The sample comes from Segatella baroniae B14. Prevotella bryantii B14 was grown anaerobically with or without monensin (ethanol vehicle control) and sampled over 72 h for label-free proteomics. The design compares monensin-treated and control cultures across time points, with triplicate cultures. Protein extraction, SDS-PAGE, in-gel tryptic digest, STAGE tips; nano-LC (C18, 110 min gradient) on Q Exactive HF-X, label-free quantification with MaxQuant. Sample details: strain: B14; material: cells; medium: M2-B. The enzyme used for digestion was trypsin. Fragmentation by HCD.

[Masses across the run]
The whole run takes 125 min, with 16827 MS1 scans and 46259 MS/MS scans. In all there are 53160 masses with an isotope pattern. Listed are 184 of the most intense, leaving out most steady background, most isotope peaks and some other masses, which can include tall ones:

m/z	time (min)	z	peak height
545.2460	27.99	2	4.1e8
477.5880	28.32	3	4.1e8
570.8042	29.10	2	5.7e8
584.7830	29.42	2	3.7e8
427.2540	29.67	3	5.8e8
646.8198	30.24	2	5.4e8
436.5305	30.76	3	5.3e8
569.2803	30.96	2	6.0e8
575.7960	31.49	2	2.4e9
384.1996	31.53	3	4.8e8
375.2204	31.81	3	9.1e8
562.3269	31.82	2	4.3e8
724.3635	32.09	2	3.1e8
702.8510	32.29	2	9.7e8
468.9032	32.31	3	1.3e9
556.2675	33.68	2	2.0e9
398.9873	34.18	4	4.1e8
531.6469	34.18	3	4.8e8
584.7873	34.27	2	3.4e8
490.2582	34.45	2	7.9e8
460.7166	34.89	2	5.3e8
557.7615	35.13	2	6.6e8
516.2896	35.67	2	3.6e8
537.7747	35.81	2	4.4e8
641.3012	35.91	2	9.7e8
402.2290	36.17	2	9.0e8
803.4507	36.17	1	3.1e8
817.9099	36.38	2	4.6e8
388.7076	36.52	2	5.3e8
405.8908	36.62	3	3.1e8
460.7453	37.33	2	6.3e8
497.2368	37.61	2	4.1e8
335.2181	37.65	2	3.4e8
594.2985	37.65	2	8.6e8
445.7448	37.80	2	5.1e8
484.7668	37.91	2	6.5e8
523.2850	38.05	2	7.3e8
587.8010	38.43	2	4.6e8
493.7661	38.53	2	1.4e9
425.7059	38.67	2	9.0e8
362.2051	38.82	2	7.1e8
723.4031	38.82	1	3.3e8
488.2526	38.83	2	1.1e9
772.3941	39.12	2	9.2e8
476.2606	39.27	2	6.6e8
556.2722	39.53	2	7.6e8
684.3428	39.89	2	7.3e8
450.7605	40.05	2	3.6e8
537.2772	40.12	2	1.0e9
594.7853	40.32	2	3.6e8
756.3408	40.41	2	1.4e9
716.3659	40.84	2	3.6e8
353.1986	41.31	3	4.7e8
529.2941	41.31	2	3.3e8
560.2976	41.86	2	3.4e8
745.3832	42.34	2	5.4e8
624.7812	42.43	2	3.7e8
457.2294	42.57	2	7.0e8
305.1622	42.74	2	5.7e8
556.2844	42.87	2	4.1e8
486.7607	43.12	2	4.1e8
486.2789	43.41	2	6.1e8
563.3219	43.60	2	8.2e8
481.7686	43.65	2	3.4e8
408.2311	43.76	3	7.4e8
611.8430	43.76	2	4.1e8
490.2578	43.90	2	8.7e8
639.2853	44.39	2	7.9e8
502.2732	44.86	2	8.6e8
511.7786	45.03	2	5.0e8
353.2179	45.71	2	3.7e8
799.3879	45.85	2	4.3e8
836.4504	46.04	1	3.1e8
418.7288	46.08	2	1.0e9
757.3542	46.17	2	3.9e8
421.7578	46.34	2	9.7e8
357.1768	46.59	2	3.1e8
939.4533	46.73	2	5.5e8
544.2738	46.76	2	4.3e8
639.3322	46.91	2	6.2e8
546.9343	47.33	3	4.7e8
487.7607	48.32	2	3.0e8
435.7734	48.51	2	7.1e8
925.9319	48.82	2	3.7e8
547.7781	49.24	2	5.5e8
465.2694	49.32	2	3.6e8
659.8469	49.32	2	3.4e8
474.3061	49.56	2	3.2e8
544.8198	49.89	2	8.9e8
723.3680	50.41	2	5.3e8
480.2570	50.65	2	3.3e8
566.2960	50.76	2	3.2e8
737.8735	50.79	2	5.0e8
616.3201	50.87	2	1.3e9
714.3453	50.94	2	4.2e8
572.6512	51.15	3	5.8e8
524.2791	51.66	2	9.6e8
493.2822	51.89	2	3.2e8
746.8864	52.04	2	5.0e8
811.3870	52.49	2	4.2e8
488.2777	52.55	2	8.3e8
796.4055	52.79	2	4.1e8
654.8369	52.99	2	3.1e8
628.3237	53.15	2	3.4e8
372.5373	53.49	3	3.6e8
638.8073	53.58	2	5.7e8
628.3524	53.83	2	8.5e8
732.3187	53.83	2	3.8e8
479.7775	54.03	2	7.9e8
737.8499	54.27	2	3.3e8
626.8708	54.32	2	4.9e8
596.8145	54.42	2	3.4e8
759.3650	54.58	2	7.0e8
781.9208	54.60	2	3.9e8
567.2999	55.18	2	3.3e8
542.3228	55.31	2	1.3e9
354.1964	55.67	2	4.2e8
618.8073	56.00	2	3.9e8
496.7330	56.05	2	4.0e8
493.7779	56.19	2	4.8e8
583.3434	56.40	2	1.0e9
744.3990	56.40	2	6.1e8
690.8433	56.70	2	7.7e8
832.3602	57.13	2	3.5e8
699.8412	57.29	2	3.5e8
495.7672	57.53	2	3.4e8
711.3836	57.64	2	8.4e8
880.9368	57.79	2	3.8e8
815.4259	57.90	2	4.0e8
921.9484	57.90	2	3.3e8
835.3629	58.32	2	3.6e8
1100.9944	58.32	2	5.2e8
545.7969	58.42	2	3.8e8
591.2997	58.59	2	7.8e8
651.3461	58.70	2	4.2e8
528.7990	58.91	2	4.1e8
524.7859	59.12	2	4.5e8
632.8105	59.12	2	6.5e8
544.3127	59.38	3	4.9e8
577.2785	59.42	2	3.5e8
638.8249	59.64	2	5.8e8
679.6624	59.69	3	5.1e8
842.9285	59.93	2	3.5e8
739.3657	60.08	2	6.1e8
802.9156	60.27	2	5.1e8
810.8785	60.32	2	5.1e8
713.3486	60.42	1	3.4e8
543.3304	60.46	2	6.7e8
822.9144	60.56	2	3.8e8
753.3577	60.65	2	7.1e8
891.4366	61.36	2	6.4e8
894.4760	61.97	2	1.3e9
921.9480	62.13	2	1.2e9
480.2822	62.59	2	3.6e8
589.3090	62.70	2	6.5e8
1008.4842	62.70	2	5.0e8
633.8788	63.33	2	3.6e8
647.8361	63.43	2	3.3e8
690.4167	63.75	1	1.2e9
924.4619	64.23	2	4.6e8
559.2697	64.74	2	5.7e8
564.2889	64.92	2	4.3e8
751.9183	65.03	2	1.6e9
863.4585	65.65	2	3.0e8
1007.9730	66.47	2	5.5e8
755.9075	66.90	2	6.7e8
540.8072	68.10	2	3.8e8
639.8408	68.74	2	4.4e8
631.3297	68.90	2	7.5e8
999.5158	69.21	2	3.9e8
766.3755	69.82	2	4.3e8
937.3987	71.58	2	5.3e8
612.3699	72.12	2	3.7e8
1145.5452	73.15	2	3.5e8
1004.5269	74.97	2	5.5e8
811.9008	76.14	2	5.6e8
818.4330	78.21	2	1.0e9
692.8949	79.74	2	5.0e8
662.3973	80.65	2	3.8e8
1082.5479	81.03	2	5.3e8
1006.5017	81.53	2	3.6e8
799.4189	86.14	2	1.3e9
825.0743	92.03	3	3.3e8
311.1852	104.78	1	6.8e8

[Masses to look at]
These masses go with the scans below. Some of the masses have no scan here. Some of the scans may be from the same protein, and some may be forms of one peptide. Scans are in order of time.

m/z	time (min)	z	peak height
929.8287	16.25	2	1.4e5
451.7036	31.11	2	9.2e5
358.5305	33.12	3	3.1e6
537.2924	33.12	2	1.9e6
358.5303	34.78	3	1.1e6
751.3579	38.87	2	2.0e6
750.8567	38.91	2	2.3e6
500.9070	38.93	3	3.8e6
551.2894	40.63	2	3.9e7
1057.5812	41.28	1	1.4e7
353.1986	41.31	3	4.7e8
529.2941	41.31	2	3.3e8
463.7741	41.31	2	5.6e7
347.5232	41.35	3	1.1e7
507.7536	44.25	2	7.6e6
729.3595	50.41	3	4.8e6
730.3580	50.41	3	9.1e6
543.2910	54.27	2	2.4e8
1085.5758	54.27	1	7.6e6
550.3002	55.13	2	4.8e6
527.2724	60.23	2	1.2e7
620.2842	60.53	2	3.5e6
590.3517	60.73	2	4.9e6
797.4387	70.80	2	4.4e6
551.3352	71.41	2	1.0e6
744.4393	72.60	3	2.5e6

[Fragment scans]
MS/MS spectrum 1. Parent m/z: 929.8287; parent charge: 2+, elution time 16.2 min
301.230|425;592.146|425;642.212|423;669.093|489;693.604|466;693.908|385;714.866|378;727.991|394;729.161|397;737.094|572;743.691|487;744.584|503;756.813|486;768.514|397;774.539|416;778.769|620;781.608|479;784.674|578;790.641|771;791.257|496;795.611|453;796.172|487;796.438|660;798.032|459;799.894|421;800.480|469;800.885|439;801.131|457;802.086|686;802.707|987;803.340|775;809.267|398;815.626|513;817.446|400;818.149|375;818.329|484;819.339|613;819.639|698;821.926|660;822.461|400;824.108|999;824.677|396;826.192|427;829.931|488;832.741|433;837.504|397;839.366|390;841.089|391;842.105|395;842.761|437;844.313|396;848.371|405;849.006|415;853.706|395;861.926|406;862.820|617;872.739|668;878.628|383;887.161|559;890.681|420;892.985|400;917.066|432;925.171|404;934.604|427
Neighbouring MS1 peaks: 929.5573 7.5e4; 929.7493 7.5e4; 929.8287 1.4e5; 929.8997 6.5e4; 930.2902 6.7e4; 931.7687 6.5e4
Suggested sequence: unidentified

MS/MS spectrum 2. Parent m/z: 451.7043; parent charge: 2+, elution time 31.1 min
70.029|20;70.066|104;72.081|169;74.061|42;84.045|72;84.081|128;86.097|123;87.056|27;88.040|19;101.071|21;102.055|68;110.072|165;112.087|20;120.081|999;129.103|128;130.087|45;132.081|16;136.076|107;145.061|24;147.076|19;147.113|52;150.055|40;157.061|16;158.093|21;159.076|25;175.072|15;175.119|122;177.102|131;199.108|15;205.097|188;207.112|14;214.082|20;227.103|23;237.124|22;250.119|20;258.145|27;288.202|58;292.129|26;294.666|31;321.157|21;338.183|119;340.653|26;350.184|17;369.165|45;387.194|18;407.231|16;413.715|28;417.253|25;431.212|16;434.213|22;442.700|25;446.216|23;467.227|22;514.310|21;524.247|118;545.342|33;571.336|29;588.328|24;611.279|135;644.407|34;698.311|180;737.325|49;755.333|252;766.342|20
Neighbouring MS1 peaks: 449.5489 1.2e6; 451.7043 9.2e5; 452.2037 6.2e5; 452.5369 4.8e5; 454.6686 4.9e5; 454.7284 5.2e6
Suggested sequence: FGSSGEYR
Match confidence: firm, 99%
Not ruled out: -
Fragment annotation:
imm(F) 120.08
y(7) 755.33
b(2) 205.10
y(6) 698.31
y(5) 611.28
a(2) 177.10
y(1) 175.12
y(2) 338.18
y(4) 524.25
imm(Y) 136.08
imm(E-H2O) 84.05
imm(E) 102.06
y(7)-H2O 737.33
y(7)-H2O++ 369.17
b(3) 292.13
y(6)-H2O++ 340.65
precursor-H2O++ 442.70
int GS 145.06
y(3) 467.23
y(2)-NH3 321.16
y(1)-NH3 158.09
imm(R-NH3) 112.09
int SS-CO 147.08
int SS-H2O 157.06
int SS 175.07

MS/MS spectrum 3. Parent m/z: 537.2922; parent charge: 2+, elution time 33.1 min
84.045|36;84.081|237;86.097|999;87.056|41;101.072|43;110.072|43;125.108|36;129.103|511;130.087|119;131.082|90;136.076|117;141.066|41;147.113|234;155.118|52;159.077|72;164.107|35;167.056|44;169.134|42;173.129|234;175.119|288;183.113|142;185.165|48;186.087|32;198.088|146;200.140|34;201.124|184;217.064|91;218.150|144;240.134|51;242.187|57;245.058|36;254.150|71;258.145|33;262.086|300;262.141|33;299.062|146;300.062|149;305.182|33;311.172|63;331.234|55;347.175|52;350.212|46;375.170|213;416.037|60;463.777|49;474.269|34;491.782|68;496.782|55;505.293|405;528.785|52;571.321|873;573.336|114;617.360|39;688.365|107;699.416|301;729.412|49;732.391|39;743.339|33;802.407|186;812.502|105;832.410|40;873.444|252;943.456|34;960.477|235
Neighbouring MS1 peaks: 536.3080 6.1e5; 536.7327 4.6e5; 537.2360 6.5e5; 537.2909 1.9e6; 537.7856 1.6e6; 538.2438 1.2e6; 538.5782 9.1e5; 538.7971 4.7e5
Suggested sequence: M(+15.99)NIKPLADR
Match confidence: firm, 99%
Not ruled out: -
Fragment annotation:
imm(L/I) 86.10
y(5) 571.32
precursor-CH4SO++ 505.29
y(6) 699.42
b(2) 262.09
y(1) 175.12
imm(K-NH3) 84.08
b(3) 375.17
b(2)-CH4SO 198.09
y(7) 812.50
b(3)-CH4SO 311.17
a(3) 347.18
precursor-NH3++ 528.79
y(8)++ 463.78
y(6)++ 350.21
imm(N) 87.06
b(2)-NH3 245.06
y(4) 474.27
Further peaks fit a co-eluting peptide: LSANDNQLAK, charge 2, m/z 537.28; its peaks: y(1) 147.11, b(2) 201.12, y(2) 218.15, y(3) 331.23, y(5) 573.34, y(6) 688.37, y(7) 802.41, y(8) 873.44, y(9) 960.48

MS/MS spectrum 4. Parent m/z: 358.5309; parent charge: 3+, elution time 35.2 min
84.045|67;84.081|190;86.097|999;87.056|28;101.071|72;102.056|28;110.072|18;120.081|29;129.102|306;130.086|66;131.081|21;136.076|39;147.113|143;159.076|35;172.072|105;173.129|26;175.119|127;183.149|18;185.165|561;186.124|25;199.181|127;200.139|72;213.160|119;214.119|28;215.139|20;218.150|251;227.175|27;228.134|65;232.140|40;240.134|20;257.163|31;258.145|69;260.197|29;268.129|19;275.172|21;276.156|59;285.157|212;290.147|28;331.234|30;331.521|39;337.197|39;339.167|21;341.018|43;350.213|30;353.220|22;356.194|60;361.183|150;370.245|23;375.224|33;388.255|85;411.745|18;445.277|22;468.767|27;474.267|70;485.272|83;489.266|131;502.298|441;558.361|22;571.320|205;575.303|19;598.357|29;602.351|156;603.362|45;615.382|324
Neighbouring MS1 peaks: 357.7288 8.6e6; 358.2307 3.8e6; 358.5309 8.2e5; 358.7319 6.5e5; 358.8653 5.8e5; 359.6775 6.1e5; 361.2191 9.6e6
The same neutral mass as scan 3, in a different charge state, but 2 min later. Recurring here: that scan's y(1), y(4), y(5) and y(6)++.
Suggested sequence: M(+15.99)NIKPLADR
Match confidence: good, 90%
Not ruled out: -
Fragment annotation:
imm(L/I) 86.10
y(5) 571.32
imm(K-NH3) 84.08
y(3) 361.18
y(1) 175.12
y(4) 474.27
precursor-CH4SO+++ 337.20
y(6)++ 350.21
imm(N) 87.06
y(2) 290.15
Further peaks fit a co-eluting peptide: VLNGIAK, charge 2, m/z 357.73; its peaks: y(1) 147.11, b(2) 213.16, y(2) 218.15, y(3) 331.23, y(4) 388.26, y(5) 502.30, y(6) 615.38

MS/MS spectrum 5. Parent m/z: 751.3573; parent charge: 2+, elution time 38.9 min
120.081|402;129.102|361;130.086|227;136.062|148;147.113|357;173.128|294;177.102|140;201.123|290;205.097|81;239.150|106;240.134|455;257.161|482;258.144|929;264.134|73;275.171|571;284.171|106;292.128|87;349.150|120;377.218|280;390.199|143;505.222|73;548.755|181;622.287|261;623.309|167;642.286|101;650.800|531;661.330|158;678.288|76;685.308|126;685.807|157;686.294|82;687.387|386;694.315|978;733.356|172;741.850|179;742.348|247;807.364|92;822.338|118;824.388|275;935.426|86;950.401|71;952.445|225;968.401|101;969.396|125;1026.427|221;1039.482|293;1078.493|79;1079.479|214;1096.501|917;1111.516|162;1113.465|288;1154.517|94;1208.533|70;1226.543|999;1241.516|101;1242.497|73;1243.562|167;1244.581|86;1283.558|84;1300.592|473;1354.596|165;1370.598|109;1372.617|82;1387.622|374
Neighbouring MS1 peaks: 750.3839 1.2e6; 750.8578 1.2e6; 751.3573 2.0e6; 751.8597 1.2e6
Suggested sequence: ISGFGSQYRDDQK selected as M+1
Match confidence: firm, 99%
Not ruled out: -
Fragment annotation:
b(11) 1226.54
y(12)++ 694.32
b(3) 258.14
y(9) 1096.50
y(2) 275.17
y(11)++ 650.80
y(2)-H2O 257.16
y(11) 1300.59
b(3)-H2O 240.13
imm(F) 120.08
y(12) 1387.62
y(1)-H2O 129.10
y(1) 147.11
a(2) 173.13
y(8) 1039.48
b(2) 201.12
y(6) 824.39
y(10)++ 622.29
precursor-NH3++ 742.35
y(1)-NH3 130.09
y(7) 952.45
y(9)-NH3 1079.48
y(9)++ 548.76
precursor-H2O++ 741.85
y(10) 1243.56
b(12) 1354.60
b(10) 1111.52
y(5) 661.33
y(12)-NH3++ 685.81
y(3) 390.20
int GF-CO 177.10
y(12)-H2O++ 685.31
int SGFG 349.15
y(12)-NH3 1370.60
y(11)-NH3++ 642.29
y(6)-NH3 807.36
int QY 292.13
y(7)-NH3 935.43
y(11)-NH3 1283.56
int GF 205.10
y(9)-H2O 1078.49
y(4) 505.22
int QY-CO 264.13
b(11)-H2O 1208.53

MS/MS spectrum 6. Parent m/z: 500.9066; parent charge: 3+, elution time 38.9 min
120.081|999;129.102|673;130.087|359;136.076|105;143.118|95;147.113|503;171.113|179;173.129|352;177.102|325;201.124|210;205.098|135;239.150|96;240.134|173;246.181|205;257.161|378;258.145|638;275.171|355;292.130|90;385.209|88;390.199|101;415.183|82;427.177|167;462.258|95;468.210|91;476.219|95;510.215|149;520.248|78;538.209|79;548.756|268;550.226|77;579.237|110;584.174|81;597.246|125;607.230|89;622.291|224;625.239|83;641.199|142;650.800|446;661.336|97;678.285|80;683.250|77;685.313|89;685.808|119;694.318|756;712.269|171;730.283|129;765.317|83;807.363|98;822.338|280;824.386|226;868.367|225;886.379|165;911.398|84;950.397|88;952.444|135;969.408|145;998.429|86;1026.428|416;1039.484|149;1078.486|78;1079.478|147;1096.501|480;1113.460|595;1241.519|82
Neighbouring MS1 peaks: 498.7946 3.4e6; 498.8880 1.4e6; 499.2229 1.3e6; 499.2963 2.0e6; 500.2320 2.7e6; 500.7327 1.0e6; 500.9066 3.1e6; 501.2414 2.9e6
Suggested sequence: ISGFGSQYRDDQK
Match confidence: firm, 99%
Not ruled out: -
Fragment annotation:
imm(F) 120.08
y(12)++ 694.32
y(1)-H2O 129.10
b(3) 258.15
y(1) 147.11
y(9) 1096.50
y(11)++ 650.80
y(2)-H2O 257.16
y(1)-NH3 130.09
y(2) 275.17
a(2) 173.13
int GF-CO 177.10
y(9)++ 548.76
y(6) 824.39
y(10)++ 622.29
b(2) 201.12
b(3)-H2O 240.13
y(8) 1039.48
y(9)-NH3 1079.48
y(7) 952.44
int GF 205.10
y(12)-NH3++ 685.81
imm(Y) 136.08
y(3) 390.20
y(6)-NH3 807.36
y(5) 661.34
y(7)-NH3++ 468.21
int QY 292.13
y(12)-H2O++ 685.31
y(9)-H2O 1078.49
y(8)++ 520.25
int YRDD 550.23

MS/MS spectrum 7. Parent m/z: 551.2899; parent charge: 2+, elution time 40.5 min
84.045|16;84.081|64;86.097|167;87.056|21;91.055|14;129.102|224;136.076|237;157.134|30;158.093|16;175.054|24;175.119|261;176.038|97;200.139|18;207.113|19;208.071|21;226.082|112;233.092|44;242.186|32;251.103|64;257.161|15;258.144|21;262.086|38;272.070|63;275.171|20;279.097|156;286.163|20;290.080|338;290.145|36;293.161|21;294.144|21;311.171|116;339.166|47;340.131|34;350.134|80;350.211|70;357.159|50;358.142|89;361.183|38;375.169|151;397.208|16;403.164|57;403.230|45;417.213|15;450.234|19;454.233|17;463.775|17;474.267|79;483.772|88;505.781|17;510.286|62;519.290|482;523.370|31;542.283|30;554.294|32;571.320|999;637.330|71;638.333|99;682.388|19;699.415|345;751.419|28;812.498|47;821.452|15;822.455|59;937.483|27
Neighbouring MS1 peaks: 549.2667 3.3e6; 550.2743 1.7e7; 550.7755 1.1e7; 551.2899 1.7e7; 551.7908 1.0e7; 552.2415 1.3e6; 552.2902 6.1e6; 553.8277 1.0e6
Relative to scan 4, the neutral mass is about 27.99 Da heavier. Recurring here: scan 4's y(1), y(2), y(3), y(4), y(5) and y(6)++.
Suggested sequence: (+27.99)-M(+15.99)NIKPLADR
Match confidence: good, 90%
Not ruled out: -
Fragment annotation:
y(5) 571.32
precursor-CH4SO++ 519.29
y(6) 699.42
b(2) 290.08
y(1) 175.12
imm(L/I) 86.10
a(3) 375.17
b(2)-CH4SO 226.08
b(1) 176.04
y(4) 474.27
y(6)++ 350.21
imm(K-NH3) 84.08
b(2)-H2O 272.07
b(3) 403.16
b(3)-CH4SO 339.17
y(7) 812.50
y(3) 361.18
a(2) 262.09
y(2) 290.15
int IK 242.19
y(5)-NH3 554.29
precursor-H2O++ 542.28
imm(N) 87.06
y(5)++ 286.16
y(6)-NH3 682.39
y(8)++ 463.78
int PLAD 397.21
y(1)-NH3 158.09

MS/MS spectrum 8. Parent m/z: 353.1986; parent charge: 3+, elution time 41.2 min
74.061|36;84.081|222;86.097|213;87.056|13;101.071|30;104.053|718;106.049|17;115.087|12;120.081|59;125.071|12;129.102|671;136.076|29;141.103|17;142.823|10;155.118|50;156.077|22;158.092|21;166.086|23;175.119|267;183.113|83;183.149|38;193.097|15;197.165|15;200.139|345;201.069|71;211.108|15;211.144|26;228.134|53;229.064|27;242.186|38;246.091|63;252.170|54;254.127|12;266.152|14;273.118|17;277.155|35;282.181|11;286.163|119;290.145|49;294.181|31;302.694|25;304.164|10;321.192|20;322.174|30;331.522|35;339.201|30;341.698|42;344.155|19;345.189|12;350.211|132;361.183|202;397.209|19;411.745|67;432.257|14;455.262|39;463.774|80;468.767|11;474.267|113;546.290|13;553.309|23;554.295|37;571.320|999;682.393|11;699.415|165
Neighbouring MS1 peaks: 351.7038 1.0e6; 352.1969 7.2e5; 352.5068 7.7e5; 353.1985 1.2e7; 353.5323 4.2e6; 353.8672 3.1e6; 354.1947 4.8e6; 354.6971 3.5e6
Relative to scan 3, the neutral mass is about 16.00 Da lighter. Shared peaks include scan 3's y(1), y(4), y(5), y(6), y(6)++ and y(8)++. Shifted by that mass: that scan's b(2) to 246.09.
Suggested sequence: MNIKPLADR
Match confidence: firm, 99%
Not ruled out: -
Fragment annotation:
y(5) 571.32
imm(M) 104.05
int NI-CO 200.14
y(1) 175.12
imm(K-NH3) 84.08
imm(L/I) 86.10
y(3) 361.18
y(6) 699.42
y(6)++ 350.21
y(5)++ 286.16
y(4) 474.27
y(8)++ 463.77
b(2) 246.09
int NI 228.13
y(2) 290.15
y(6)-NH3++ 341.70
y(8)-NH3++ 455.26
int IK 242.19
int PL-CO 183.15
y(5)-NH3 554.30
y(5)-H2O++ 277.16
b(2)-NH3 229.06
int PL 211.14
y(5)-H2O 553.31
y(1)-NH3 158.09
y(3)-NH3 344.16
int PLAD 397.21
y(2)-NH3 273.12
imm(N) 87.06
y(6)-NH3 682.39
int PLA 282.18

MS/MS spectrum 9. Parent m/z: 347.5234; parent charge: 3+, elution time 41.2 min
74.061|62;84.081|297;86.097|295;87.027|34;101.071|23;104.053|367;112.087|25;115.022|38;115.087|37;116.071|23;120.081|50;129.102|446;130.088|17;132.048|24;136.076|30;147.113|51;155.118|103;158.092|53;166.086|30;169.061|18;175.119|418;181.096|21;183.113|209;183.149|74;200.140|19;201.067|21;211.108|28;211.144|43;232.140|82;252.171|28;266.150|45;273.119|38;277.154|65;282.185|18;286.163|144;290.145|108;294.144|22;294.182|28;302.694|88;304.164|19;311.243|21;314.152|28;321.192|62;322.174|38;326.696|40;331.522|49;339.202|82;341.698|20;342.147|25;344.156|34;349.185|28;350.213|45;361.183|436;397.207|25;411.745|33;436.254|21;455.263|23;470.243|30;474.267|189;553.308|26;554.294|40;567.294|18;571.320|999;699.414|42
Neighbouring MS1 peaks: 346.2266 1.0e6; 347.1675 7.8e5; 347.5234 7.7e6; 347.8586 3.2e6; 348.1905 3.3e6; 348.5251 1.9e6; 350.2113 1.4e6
Relative to scan 8, the neutral mass is about 17.03 Da lighter. Shared peaks include scan 8's y(1), y(2), y(3), y(4), y(5), y(5)++, y(6) and y(6)++. Moved by the same mass, divided by the ion's charge: that scan's y(8)++ to 455.26.
Suggested sequence: MN(-17.03)IKPLADR
Match confidence: fair, 75%
Not ruled out: -
Fragment annotation:
y(5) 571.32
y(3) 361.18
y(1) 175.12
imm(M) 104.05
imm(K-NH3) 84.08
imm(L/I) 86.10
int N(-17.03)I-CO 183.11
y(4) 474.27
y(5)++ 286.16
y(2) 290.15
int N(-17.03)IK 339.20
int PL-CO 183.15
y(1)-NH3 158.09
y(6)++ 350.21
int PL 211.14
y(6) 699.41
y(5)-NH3 554.29
y(2)-NH3 273.12
y(3)-NH3 344.16
b(4) 470.24
int N(-17.03)I 211.11
a(3) 314.15
y(5)-H2O 553.31
int PLAD 397.21
imm(R-NH3) 112.09
b(3) 342.15
y(8)++ 455.26
int N(-17.03)IKP 436.25
a(2) 201.07
y(3)++ 181.10
y(6)-NH3++ 341.70
b(5) 567.29

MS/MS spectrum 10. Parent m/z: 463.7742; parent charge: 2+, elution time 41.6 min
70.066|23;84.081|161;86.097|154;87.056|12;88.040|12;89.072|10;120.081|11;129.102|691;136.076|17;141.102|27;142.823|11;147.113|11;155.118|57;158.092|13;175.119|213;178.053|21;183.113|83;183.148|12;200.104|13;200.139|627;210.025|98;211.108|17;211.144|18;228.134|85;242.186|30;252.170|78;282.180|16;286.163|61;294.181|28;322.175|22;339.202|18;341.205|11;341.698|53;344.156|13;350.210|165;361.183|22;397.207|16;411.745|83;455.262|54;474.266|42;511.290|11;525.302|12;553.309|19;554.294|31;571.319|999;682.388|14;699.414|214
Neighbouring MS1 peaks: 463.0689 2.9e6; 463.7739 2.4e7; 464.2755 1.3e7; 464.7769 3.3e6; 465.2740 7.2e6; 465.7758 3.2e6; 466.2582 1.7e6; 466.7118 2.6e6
Relative to scan 8, this peptide measures about 131.04 Da lighter. Recurring here: scan 8's y(1), y(3), y(4), y(5), y(5)++, y(6) and y(6)++.
Suggested sequence: NIKPLADR
Match confidence: firm, 99%
Not ruled out: -
Fragment annotation:
y(5) 571.32
a(2) 200.14
y(6) 699.41
y(1) 175.12
y(6)++ 350.21
imm(K-NH3) 84.08
imm(L/I) 86.10
b(2) 228.13
y(5)++ 286.16
precursor-NH3++ 455.26
y(6)-NH3++ 341.70
y(4) 474.27
y(5)-NH3 554.29
int IK 242.19
imm(P) 70.07
y(3) 361.18
y(5)-H2O 553.31
b(3)-NH3 339.20
int PL 211.14
b(2)-NH3 211.11
int PLAD 397.21
int PLA 282.18
y(6)-NH3 682.39
y(3)-NH3 344.16
y(1)-NH3 158.09
int PL-CO 183.15
a(1) 87.06
imm(D) 88.04
y(6)-H2O++ 341.21

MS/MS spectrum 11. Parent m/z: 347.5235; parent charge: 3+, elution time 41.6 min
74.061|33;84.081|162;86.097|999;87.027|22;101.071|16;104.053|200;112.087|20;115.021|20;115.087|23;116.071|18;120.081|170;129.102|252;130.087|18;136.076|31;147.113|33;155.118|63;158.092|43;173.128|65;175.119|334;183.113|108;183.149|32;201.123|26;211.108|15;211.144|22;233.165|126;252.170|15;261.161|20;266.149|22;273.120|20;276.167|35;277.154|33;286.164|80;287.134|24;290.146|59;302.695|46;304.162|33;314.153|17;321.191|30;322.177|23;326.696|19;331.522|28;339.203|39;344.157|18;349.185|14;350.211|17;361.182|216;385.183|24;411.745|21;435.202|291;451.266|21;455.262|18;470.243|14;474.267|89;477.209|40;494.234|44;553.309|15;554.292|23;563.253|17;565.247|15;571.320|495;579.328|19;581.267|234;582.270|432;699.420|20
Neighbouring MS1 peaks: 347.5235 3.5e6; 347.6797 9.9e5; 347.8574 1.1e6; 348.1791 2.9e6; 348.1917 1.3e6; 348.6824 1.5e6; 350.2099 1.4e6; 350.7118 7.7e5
Relative to scan 8, the neutral mass is about 17.03 Da lighter. Shared peaks include that scan's y(1), y(2), y(3), y(4), y(5), y(5)++, y(6) and y(6)++. Shifted by that mass, divided by the ion's charge: scan 8's y(8)++ to 455.26.
Suggested sequence: MN(-17.03)IKPLADR
Match confidence: fair, 75%
Not ruled out: -
Fragment annotation:
imm(L/I) 86.10
y(5) 571.32
y(1) 175.12
y(3) 361.18
imm(M) 104.05
imm(K-NH3) 84.08
int N(-17.03)I-CO 183.11
y(4) 474.27
y(5)++ 286.16
y(2) 290.15
y(1)-NH3 158.09
int N(-17.03)IK 339.20
int PL-CO 183.15
y(5)-NH3 554.29
int PL 211.14
imm(R-NH3) 112.09
y(2)-NH3 273.12
y(6) 699.42
y(8)++ 455.26
y(3)-NH3 344.16
y(6)++ 350.21
a(3) 314.15
int N(-17.03)I 211.11
y(5)-H2O 553.31
b(4) 470.24

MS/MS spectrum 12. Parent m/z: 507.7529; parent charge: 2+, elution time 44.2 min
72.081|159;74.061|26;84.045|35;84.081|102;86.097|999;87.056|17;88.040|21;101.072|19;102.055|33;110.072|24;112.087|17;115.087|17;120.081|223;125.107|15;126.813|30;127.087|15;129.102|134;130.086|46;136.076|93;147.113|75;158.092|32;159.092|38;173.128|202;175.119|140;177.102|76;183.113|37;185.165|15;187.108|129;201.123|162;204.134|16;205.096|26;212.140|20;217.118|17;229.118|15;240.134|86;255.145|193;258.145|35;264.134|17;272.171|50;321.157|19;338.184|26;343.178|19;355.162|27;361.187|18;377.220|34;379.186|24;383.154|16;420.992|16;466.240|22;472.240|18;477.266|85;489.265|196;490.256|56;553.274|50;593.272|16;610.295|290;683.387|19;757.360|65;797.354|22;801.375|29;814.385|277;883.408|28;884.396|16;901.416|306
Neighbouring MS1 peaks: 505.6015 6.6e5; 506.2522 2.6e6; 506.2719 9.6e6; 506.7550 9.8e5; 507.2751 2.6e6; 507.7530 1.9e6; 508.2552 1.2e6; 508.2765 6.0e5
Compared with scan 6, the neutral mass is about 486.21 Da lighter. Shared peaks include that scan's b(2) and b(3). Moved by the same mass, divided by the ion's charge: scan 6's y(6) to 338.18 (y(2) here), y(7) to 466.24 (y(3) here), y(8) to 553.27 (y(4) here), y(9) to 610.30 (y(5) here), y(10)++ to 379.19 (y(6)++ here).
Suggested sequence: ISGFGSQYR
Match confidence: firm, 99%
Not ruled out: -
Fragment annotation:
imm(L/I) 86.10
y(8) 901.42
y(5) 610.30
y(7) 814.39
imm(F) 120.08
a(2) 173.13
b(2) 201.12
y(1) 175.12
imm(Y) 136.08
b(3)-H2O 240.13
int GF-CO 177.10
y(6) 757.36
y(4) 553.27
b(2)-H2O 183.11
b(3) 258.15
imm(Q-NH3) 84.05
y(1)-NH3 158.09
y(8)-H2O 883.41
y(2) 338.18
int GF 205.10
y(6)++ 379.19
y(7)-NH3 797.35
y(3) 466.24
imm(Q) 101.07
y(2)-NH3 321.16
imm(R-NH3) 112.09
y(8)-NH3 884.40
y(5)-NH3 593.27

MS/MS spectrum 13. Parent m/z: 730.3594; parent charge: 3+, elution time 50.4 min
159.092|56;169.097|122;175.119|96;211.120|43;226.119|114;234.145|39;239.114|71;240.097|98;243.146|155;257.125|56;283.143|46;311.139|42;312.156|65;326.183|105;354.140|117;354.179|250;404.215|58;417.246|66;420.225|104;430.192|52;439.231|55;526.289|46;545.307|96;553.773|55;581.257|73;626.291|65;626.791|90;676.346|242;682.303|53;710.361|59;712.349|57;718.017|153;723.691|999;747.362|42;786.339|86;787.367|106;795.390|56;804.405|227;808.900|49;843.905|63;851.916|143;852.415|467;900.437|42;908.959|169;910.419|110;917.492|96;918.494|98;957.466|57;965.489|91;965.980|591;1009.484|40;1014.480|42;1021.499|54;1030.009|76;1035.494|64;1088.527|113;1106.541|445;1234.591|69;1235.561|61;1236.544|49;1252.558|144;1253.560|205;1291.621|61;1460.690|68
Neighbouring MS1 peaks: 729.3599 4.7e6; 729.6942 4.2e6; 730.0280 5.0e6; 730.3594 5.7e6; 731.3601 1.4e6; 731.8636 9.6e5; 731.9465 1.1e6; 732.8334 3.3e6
Suggested sequence: QQNISRPEGGSDIQMQLER selected as M+3
Match confidence: tentative, 50%
Not ruled out: QQN(+0.98)ISRPEGGSDIQMQLER selected as M+2 [speculative, 35%]
Fragment annotation under the best match:
precursor-NH3+++ 723.69
y(15)++ M+1 852.42
y(5) 676.35
y(6) 804.41
b(12)-NH3 M+1 1253.56
b(12)-NH3 1252.56
y(15)++ 851.92
b(3)-NH3 354.14
b(2)-NH3 240.10
y(7) M+1 918.49
y(1) 175.12
y(4) 545.31
y(7) 917.49
b(12)-H2O++ M+1 626.79
b(2)-H2O 239.11
y(3) 417.25
b(12)-H2O++ 626.29
b(6)-NH3 710.36
b(7)-NH3++ 404.22
b(2) 257.13
b(14)-NH3++ 747.36

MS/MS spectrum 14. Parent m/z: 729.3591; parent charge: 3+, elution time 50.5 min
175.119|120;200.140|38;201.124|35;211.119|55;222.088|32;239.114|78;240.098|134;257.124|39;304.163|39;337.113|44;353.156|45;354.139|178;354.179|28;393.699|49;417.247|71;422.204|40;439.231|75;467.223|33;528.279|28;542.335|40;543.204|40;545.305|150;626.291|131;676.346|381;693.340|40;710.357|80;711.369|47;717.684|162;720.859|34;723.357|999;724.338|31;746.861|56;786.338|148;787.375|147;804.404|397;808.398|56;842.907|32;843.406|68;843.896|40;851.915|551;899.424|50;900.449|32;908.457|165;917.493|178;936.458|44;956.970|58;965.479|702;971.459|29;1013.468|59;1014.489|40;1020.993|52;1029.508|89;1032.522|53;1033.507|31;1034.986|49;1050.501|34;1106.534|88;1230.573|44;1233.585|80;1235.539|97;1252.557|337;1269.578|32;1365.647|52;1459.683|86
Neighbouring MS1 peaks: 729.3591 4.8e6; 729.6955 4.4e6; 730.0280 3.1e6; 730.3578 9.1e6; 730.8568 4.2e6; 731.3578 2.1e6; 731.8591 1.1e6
Suggested sequence: QQNISRPEGGSDIQMQLER
Match confidence: firm, 99%
Not ruled out: -
Fragment annotation:
precursor-H2O+++ 723.36
y(17)++ 965.48
y(15)++ 851.92
y(6) 804.40
y(5) 676.35
b(12)-NH3 1252.56
b(3)-NH3 354.14
y(7) 917.49
y(16)++ 908.46
y(4) 545.31
y(6)-NH3 787.38
b(2)-NH3 240.10
b(12)-H2O++ 626.29
y(1) 175.12
y(18)++ 1029.51
y(13) 1459.68
b(6)-NH3 710.36
y(11) 1233.59
b(2)-H2O 239.11
y(3) 417.25
y(15)-NH3++ 843.41
y(17)-NH3++ 956.97
y(14)++ 808.40
b(14)-H2O++ 746.86
y(8) 1032.52
y(18)-NH3++ 1020.99
b(13)-NH3 1365.65
y(6)-H2O++ 393.70
b(3)-H2O 353.16
b(8)-NH3 936.46
int PEGGSD 543.20
b(2) 257.12
y(2) 304.16
int IS 201.12
b(10)-NH3 1050.50
b(4)-NH3 467.22
y(15)-H2O++ 842.91
b(12) 1269.58
y(4)-NH3 528.28

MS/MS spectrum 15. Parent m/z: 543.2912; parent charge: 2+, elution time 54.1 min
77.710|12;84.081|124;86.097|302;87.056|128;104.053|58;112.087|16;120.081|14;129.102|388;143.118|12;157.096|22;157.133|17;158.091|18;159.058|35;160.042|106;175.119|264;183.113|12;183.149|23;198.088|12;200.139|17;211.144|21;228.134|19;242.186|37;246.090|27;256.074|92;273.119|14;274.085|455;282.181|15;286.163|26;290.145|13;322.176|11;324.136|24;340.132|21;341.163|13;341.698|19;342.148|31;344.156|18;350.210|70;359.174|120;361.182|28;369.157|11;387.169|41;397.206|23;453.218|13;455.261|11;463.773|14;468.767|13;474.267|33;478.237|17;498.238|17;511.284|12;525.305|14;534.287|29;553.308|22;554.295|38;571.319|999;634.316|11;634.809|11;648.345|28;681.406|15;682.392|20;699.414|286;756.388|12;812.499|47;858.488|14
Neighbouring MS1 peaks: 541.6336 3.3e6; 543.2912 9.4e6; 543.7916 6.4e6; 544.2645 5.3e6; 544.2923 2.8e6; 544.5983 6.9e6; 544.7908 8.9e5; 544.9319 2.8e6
Against scan 7, this peptide measures about 16.00 Da lighter. The peaks in common include that scan's y(3), y(4), y(5), y(5)++, y(6), y(6)++, y(7) and y(8)++. Moved by the same mass: that scan's b(1) to 160.04, b(2) to 274.09, b(3) to 387.17.
Suggested sequence: (+27.99)-MNIKPLADR
Match confidence: good, 90%
Not ruled out: -
Fragment annotation:
y(5) 571.32
b(2) 274.09
imm(L/I) 86.10
y(6) 699.41
y(1) 175.12
imm(N) 87.06
imm(K-NH3) 84.08
a(3) 359.17
b(1) 160.04
b(2)-H2O 256.07
y(6)++ 350.21
imm(M) 104.05
y(7) 812.50
b(3) 387.17
y(5)-NH3 554.30
int IK 242.19
y(4) 474.27
precursor-H2O++ 534.29
y(3) 361.18
a(2) 246.09
y(5)++ 286.16
int PLAD 397.21
int PL-CO 183.15
y(5)-H2O 553.31
int PL 211.14
y(6)-NH3 682.39
int NI 228.13
y(6)-NH3++ 341.70
y(1)-NH3 158.09
y(3)-NH3 344.16
b(4)-NH3 498.24
int NI-CO 200.14
imm(R-NH3) 112.09
int PLA 282.18
y(6)-H2O 681.41
y(2)-NH3 273.12
y(8)++ 463.77
y(2) 290.15
b(3)-H2O 369.16
y(8)-NH3++ 455.26

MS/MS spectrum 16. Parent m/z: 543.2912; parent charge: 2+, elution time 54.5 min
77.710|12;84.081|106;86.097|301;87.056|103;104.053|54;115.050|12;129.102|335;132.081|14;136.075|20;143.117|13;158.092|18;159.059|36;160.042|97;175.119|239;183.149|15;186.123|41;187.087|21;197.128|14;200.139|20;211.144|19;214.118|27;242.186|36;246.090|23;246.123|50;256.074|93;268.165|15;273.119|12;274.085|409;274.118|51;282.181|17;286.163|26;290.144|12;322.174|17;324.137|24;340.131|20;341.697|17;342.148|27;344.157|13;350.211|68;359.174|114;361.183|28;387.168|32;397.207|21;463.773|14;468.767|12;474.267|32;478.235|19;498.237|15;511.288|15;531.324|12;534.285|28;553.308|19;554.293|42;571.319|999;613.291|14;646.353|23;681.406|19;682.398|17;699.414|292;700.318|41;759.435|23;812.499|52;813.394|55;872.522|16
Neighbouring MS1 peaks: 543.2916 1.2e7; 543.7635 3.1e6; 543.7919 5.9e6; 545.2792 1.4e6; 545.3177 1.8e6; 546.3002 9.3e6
Same precursor as scan 15 and at about the same time. Shared peaks include that scan's y(3), y(4), y(5), y(5)++, y(6), y(6)++, y(7) and y(8)++.
Suggested sequence: (+27.99)-MNIKPLADR
Match confidence: good, 90%
Not ruled out: -
Fragment annotation:
y(5) 571.32
b(2) 274.09
imm(L/I) 86.10
y(6) 699.41
y(1) 175.12
a(3) 359.17
imm(K-NH3) 84.08
imm(N) 87.06
b(1) 160.04
b(2)-H2O 256.07
y(6)++ 350.21
imm(M) 104.05
y(7) 812.50
y(5)-NH3 554.29
int IK 242.19
y(4) 474.27
b(3) 387.17
precursor-H2O++ 534.29
y(3) 361.18
y(5)++ 286.16
a(2) 246.09
int PLAD 397.21
int PL 211.14
y(6)-H2O 681.41
y(5)-H2O 553.31
y(1)-NH3 158.09
y(6)-NH3++ 341.70
int PLA 282.18
int PL-CO 183.15
b(4)-NH3 498.24
y(8)++ 463.77
y(3)-NH3 344.16
y(2)-NH3 273.12
y(2) 290.14

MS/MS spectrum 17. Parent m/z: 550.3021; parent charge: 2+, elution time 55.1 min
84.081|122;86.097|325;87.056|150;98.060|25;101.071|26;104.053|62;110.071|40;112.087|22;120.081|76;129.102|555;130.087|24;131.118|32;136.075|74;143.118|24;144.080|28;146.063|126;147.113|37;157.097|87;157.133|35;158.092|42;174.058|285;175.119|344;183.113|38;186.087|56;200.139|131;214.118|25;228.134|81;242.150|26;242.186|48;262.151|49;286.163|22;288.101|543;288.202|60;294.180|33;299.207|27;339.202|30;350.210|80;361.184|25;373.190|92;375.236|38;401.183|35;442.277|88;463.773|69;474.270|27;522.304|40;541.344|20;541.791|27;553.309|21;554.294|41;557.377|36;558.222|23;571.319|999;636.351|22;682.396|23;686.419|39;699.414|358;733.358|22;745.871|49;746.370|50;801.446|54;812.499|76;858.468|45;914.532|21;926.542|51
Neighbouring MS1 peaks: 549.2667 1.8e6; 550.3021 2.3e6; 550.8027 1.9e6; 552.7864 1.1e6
Compared with scan 8, this peptide measures about 42.02 Da heavier. Shared peaks include that scan's y(1), y(3), y(4), y(5), y(5)++, y(6), y(6)++ and y(8)++. Moved by the same mass: scan 8's b(2) to 288.10.
Suggested sequence: (+42.01)-MNIKPLADR
Match confidence: firm, 99%
Not ruled out: -
Fragment annotation:
y(5) 571.32
b(2) 288.10
y(6) 699.41
y(1) 175.12
imm(L/I) 86.10
b(1) 174.06
imm(N) 87.06
int NI-CO 200.14
a(1) 146.06
imm(K-NH3) 84.08
a(3) 373.19
int NI 228.13
y(6)++ 350.21
y(7) 812.50
y(8)++ 463.77
imm(M) 104.05
y(8) 926.54
int IK 242.19
y(1)-NH3 158.09
y(5)-NH3 554.29
b(3) 401.18
y(4) 474.27
precursor-NH3++ 541.79
y(3) 361.18
imm(R-NH3) 112.09
y(5)++ 286.16
y(5)-H2O 553.31

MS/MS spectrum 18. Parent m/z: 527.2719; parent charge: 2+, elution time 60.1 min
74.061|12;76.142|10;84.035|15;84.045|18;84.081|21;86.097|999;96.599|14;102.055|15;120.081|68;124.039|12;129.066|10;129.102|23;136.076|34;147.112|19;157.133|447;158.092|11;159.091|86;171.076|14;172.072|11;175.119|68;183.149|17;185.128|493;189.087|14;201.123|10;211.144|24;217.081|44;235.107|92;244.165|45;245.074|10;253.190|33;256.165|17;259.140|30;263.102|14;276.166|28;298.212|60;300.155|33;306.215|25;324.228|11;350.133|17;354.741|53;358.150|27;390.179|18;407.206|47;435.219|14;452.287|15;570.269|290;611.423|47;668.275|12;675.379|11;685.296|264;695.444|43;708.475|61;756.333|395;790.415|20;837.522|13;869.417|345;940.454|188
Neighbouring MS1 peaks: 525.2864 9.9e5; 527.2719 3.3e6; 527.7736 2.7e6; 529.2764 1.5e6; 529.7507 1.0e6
Suggested sequence: IALADYMTR
Match confidence: firm, 99%
Not ruled out: -
Fragment annotation:
imm(L/I) 86.10
b(2) 185.13
a(2) 157.13
y(6) 756.33
y(7) 869.42
y(4) 570.27
y(5) 685.30
y(8) 940.45
y(1) 175.12
b(3) 298.21
y(3) 407.21
imm(Y) 136.08
int LAD 300.16
y(2)-NH3 259.14
y(2) 276.17
y(3)-NH3 390.18
int ADY 350.13
int ALA 256.17
y(5)-NH3 668.28
imm(T) 74.06
y(1)-NH3 158.09

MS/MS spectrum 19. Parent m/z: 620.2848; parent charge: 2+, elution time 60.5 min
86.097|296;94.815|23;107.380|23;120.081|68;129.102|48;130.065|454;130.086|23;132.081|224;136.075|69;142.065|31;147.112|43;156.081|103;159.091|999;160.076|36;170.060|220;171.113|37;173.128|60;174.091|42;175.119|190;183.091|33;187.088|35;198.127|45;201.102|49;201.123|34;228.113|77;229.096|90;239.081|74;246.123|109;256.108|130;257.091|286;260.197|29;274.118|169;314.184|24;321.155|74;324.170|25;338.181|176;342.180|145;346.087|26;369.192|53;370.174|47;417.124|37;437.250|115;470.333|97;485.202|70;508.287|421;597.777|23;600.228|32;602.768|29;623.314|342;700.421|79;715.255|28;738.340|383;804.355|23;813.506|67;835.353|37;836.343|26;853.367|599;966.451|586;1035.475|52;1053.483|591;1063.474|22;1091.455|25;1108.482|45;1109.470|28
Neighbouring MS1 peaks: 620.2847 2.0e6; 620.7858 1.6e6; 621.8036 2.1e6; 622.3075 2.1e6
Suggested sequence: WSLDDDAVYR
Match confidence: firm, 99%
Not ruled out: -
Fragment annotation:
imm(W) 159.09
y(7) 853.37
y(9) 1053.48
y(8) 966.45
y(4) 508.29
y(6) 738.34
y(5) 623.31
imm(L/I) 86.10
y(1) 175.12
y(2) 338.18
b(2) 274.12
b(2)-H2O 256.11
y(3) 437.25
a(2) 246.12
y(2)-NH3 321.16
imm(Y) 136.08
int SL-CO 173.13
b(3)-H2O 369.19
y(9)-H2O 1035.48
int AV 171.11
y(7)-H2O 835.35
int DDDA 417.12
int SL 201.12
int DDD 346.09
y(7)-NH3 836.34

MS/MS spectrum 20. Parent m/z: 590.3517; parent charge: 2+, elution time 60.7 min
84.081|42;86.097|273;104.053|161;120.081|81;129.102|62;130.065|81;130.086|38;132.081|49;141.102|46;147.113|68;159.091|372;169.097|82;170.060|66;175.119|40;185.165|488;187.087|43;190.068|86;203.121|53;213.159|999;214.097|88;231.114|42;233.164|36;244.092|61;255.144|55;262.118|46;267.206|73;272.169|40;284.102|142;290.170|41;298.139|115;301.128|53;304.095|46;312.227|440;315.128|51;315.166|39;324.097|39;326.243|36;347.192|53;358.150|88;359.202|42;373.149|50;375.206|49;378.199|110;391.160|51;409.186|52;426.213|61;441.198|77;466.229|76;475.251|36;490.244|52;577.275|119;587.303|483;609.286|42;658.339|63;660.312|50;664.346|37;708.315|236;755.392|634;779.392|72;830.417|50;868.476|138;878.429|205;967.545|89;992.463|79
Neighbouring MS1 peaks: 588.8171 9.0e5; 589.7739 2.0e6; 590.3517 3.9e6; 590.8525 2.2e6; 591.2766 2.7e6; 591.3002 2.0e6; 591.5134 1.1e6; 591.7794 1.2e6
Suggested sequence: VLVLPAPAEE(+14.02)K
Match confidence: good, 85%
Not ruled out: -
Fragment annotation:
b(2) 213.16
y(7) 755.39
a(2) 185.17
y(5) 587.30
b(3) 312.23
imm(L/I) 86.10
y(8) 868.48
int PAE 298.14
y(7)++ 378.20
y(9) 967.55
int PA 169.10
int PAEE(+14.02) 441.20
int PAPAE 466.23
y(1) 147.11
y(6) 658.34
y(1)-H2O 129.10
y(4) 490.24
int PA-CO 141.10
int PAPAEE(+14.02) 609.29
imm(K-NH3) 84.08
y(2) 290.17
y(1)-NH3 130.09
int LVL 326.24

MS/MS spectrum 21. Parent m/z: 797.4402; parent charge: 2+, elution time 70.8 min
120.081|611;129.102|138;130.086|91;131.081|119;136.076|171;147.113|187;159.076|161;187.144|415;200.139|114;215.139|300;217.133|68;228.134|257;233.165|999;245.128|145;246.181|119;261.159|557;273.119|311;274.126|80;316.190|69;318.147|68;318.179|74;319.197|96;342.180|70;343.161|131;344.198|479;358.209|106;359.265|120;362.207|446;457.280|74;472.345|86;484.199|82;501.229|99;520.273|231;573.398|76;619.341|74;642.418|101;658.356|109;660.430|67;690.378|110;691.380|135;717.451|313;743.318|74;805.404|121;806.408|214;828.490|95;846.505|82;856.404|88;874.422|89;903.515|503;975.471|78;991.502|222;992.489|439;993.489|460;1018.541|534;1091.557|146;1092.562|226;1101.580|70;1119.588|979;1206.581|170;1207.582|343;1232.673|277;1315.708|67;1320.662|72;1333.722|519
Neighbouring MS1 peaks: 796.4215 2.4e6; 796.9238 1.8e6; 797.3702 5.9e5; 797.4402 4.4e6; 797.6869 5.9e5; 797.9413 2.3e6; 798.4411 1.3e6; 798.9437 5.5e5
Suggested sequence: FITLTDGEGSTLLVK
Match confidence: firm, 99%
Not ruled out: -
Fragment annotation:
a(2) 233.17
y(11) 1119.59
imm(F) 120.08
b(2) 261.16
y(10) 1018.54
y(13) 1333.72
y(9) 903.52
b(3)-H2O 344.20
b(3) 362.21
int IT-CO 187.14
y(7) 717.45
int IT 215.14
y(12) 1232.67
y(1) 147.11
y(1)-H2O 129.10
y(3) 359.27
y(2) 246.18
y(13)-H2O++ 658.36
y(6)-H2O 642.42
y(8)-H2O 828.49
y(1)-NH3 130.09
y(4) 472.35
y(5) 573.40
b(4)-H2O 457.28
y(11)-H2O 1101.58
y(13)-H2O 1315.71
y(6) 660.43
Further peaks fit a co-eluting peptide: SANLDVWDAVSNATK, charge 2, m/z 795.89; its peaks: b(2) 159.08, b(3) 273.12, y(3) 319.20, b(5) 501.23, y(5) 520.27, y(6) 619.34, y(7) 690.38, y(8) 805.40

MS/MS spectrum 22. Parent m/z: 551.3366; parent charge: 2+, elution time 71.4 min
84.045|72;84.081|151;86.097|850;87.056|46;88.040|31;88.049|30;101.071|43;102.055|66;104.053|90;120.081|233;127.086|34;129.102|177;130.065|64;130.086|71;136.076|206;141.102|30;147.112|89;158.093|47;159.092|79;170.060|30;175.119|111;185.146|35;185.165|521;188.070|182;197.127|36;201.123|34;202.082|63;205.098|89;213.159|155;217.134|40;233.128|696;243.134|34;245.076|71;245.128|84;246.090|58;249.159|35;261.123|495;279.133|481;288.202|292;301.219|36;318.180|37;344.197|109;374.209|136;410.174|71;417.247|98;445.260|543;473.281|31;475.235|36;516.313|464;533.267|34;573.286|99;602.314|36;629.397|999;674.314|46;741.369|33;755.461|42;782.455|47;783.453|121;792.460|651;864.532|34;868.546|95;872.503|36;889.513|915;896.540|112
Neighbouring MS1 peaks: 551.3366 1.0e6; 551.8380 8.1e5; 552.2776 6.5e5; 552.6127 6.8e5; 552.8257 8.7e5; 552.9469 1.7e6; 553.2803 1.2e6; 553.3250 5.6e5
Suggested sequence: VLPYIVELR
Match confidence: firm, 99%
Not ruled out: -
Fragment annotation:
y(5) 629.40
y(7) 889.51
imm(L/I) 86.10
int PY-CO 233.13
y(6) 792.46
y(7)++ 445.26
a(2) 185.17
int PY 261.12
y(4) 516.31
y(2) 288.20
imm(Y) 136.08
b(2) 213.16
int LPY 374.21
y(1) 175.12
y(3) 417.25
imm(E-H2O) 84.05
imm(E) 102.06
y(1)-NH3 158.09
int PYIVE 602.31
int EL 243.13

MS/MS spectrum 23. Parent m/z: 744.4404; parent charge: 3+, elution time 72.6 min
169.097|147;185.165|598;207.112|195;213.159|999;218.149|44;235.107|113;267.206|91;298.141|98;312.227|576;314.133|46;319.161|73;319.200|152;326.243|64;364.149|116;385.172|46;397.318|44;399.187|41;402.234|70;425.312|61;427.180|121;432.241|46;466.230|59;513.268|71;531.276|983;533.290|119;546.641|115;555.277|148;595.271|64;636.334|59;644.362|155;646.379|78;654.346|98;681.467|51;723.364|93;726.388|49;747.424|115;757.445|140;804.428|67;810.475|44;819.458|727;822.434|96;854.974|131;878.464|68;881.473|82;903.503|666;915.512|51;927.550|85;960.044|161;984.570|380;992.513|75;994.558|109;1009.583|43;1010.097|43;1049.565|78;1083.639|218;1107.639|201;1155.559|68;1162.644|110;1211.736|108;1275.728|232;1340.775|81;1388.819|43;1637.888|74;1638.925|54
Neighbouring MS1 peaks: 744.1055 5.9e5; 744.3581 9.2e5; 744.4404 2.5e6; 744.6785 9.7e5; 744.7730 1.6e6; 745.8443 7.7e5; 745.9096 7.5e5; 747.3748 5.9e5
Suggested sequence: VLVLPAPAEEKVGGIIIPDTAK selected as M+1
Match confidence: firm, 99%
Not ruled out: -
Fragment annotation:
b(2) 213.16
y(5) 531.28
y(16)++ 819.46
y(18)++ 903.50
a(2) 185.17
b(3) 312.23
y(10) 984.57
y(11) 1083.64
y(19)++ 960.04
y(6) 644.36
y(3) 319.20
int PAEEK 555.28
int PA 169.10
y(7) 757.45
y(17)++ 854.97
int PAEE 427.18
y(12) 1211.74
int PAEEKV 654.35
int PAE 298.14
y(9) 927.55
y(13) 1340.78
y(5)-H2O 513.27
int LVL 326.24
int PAPAEE 595.27
b(4) 425.31
int PAPAE 466.23
int PDTA 385.17
int PDT 314.13
y(2) 218.15
a(4) 397.32
y(20)++ 1009.58

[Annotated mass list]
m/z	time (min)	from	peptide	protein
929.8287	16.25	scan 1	unknown	-
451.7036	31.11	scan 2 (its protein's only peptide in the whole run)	FGSSGEYR	Uncharacterized protein (D8DWK4) (rests on one peptide)
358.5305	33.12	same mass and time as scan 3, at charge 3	M(+15.99)NIKPLADR	groS
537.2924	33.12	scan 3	M(+15.99)NIKPLADR	groS
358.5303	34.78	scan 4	M(+15.99)NIKPLADR	groS
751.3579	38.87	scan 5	ISGFGSQYRDDQK selected as M+1	Cell adhesion domain protein (D8DZ27)
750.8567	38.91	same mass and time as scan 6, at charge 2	ISGFGSQYRDDQK	Cell adhesion domain protein (D8DZ27)
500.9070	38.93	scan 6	ISGFGSQYRDDQK	Cell adhesion domain protein (D8DZ27)
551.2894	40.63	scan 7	(+27.99)-M(+15.99)NIKPLADR	groS
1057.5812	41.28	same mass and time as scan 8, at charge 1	MNIKPLADR	groS
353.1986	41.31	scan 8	MNIKPLADR	groS
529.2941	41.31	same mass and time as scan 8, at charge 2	MNIKPLADR	groS
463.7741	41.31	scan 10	NIKPLADR	groS
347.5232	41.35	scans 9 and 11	MN(-17.03)IKPLADR (uncertain)	groS, if the peptide is right
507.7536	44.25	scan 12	ISGFGSQYR	Cell adhesion domain protein (D8DZ27)
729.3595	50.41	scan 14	QQNISRPEGGSDIQMQLER	Cell adhesion domain protein (D8DZ27)
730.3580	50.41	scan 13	QQNISRPEGGSDIQMQLER selected as M+3 (uncertain)	Cell adhesion domain protein (D8DZ27)
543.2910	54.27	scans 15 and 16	(+27.99)-MNIKPLADR	groS
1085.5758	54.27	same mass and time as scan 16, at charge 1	(+27.99)-MNIKPLADR	groS
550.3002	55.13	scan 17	(+42.01)-MNIKPLADR	groS
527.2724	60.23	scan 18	IALADYMTR	Cell adhesion domain protein (D8DZ27)
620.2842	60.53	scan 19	WSLDDDAVYR	Cell adhesion domain protein (D8DZ27)
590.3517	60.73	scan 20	VLVLPAPAEE(+14.02)K	groS
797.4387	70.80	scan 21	FITLTDGEGSTLLVK	Cell adhesion domain protein (D8DZ27)
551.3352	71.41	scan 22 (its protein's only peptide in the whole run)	VLPYIVELR	Uncharacterized protein (D8DZL6) (rests on one peptide)
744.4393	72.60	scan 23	VLVLPAPAEEKVGGIIIPDTAK selected as M+1	groS

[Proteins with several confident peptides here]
- Scans 3, 4, 7, 8, 10, 15, 16, 17, 20 and 23: 4 peptides of Co-chaperonin GroES (groS, D8DZI5, Segatella baroniae). These scans cover residues 1-31 of its 90 residues. Scans 9 and 11 may belong here too.
- Scans 5, 6, 12, 13, 14, 18, 19 and 21: 6 peptides of Cell adhesion domain protein (PBR_2740, D8DZ27, Segatella baroniae). These scans cover residues 137-164, 173-185, 240-254 and 432-441 of its 508 residues.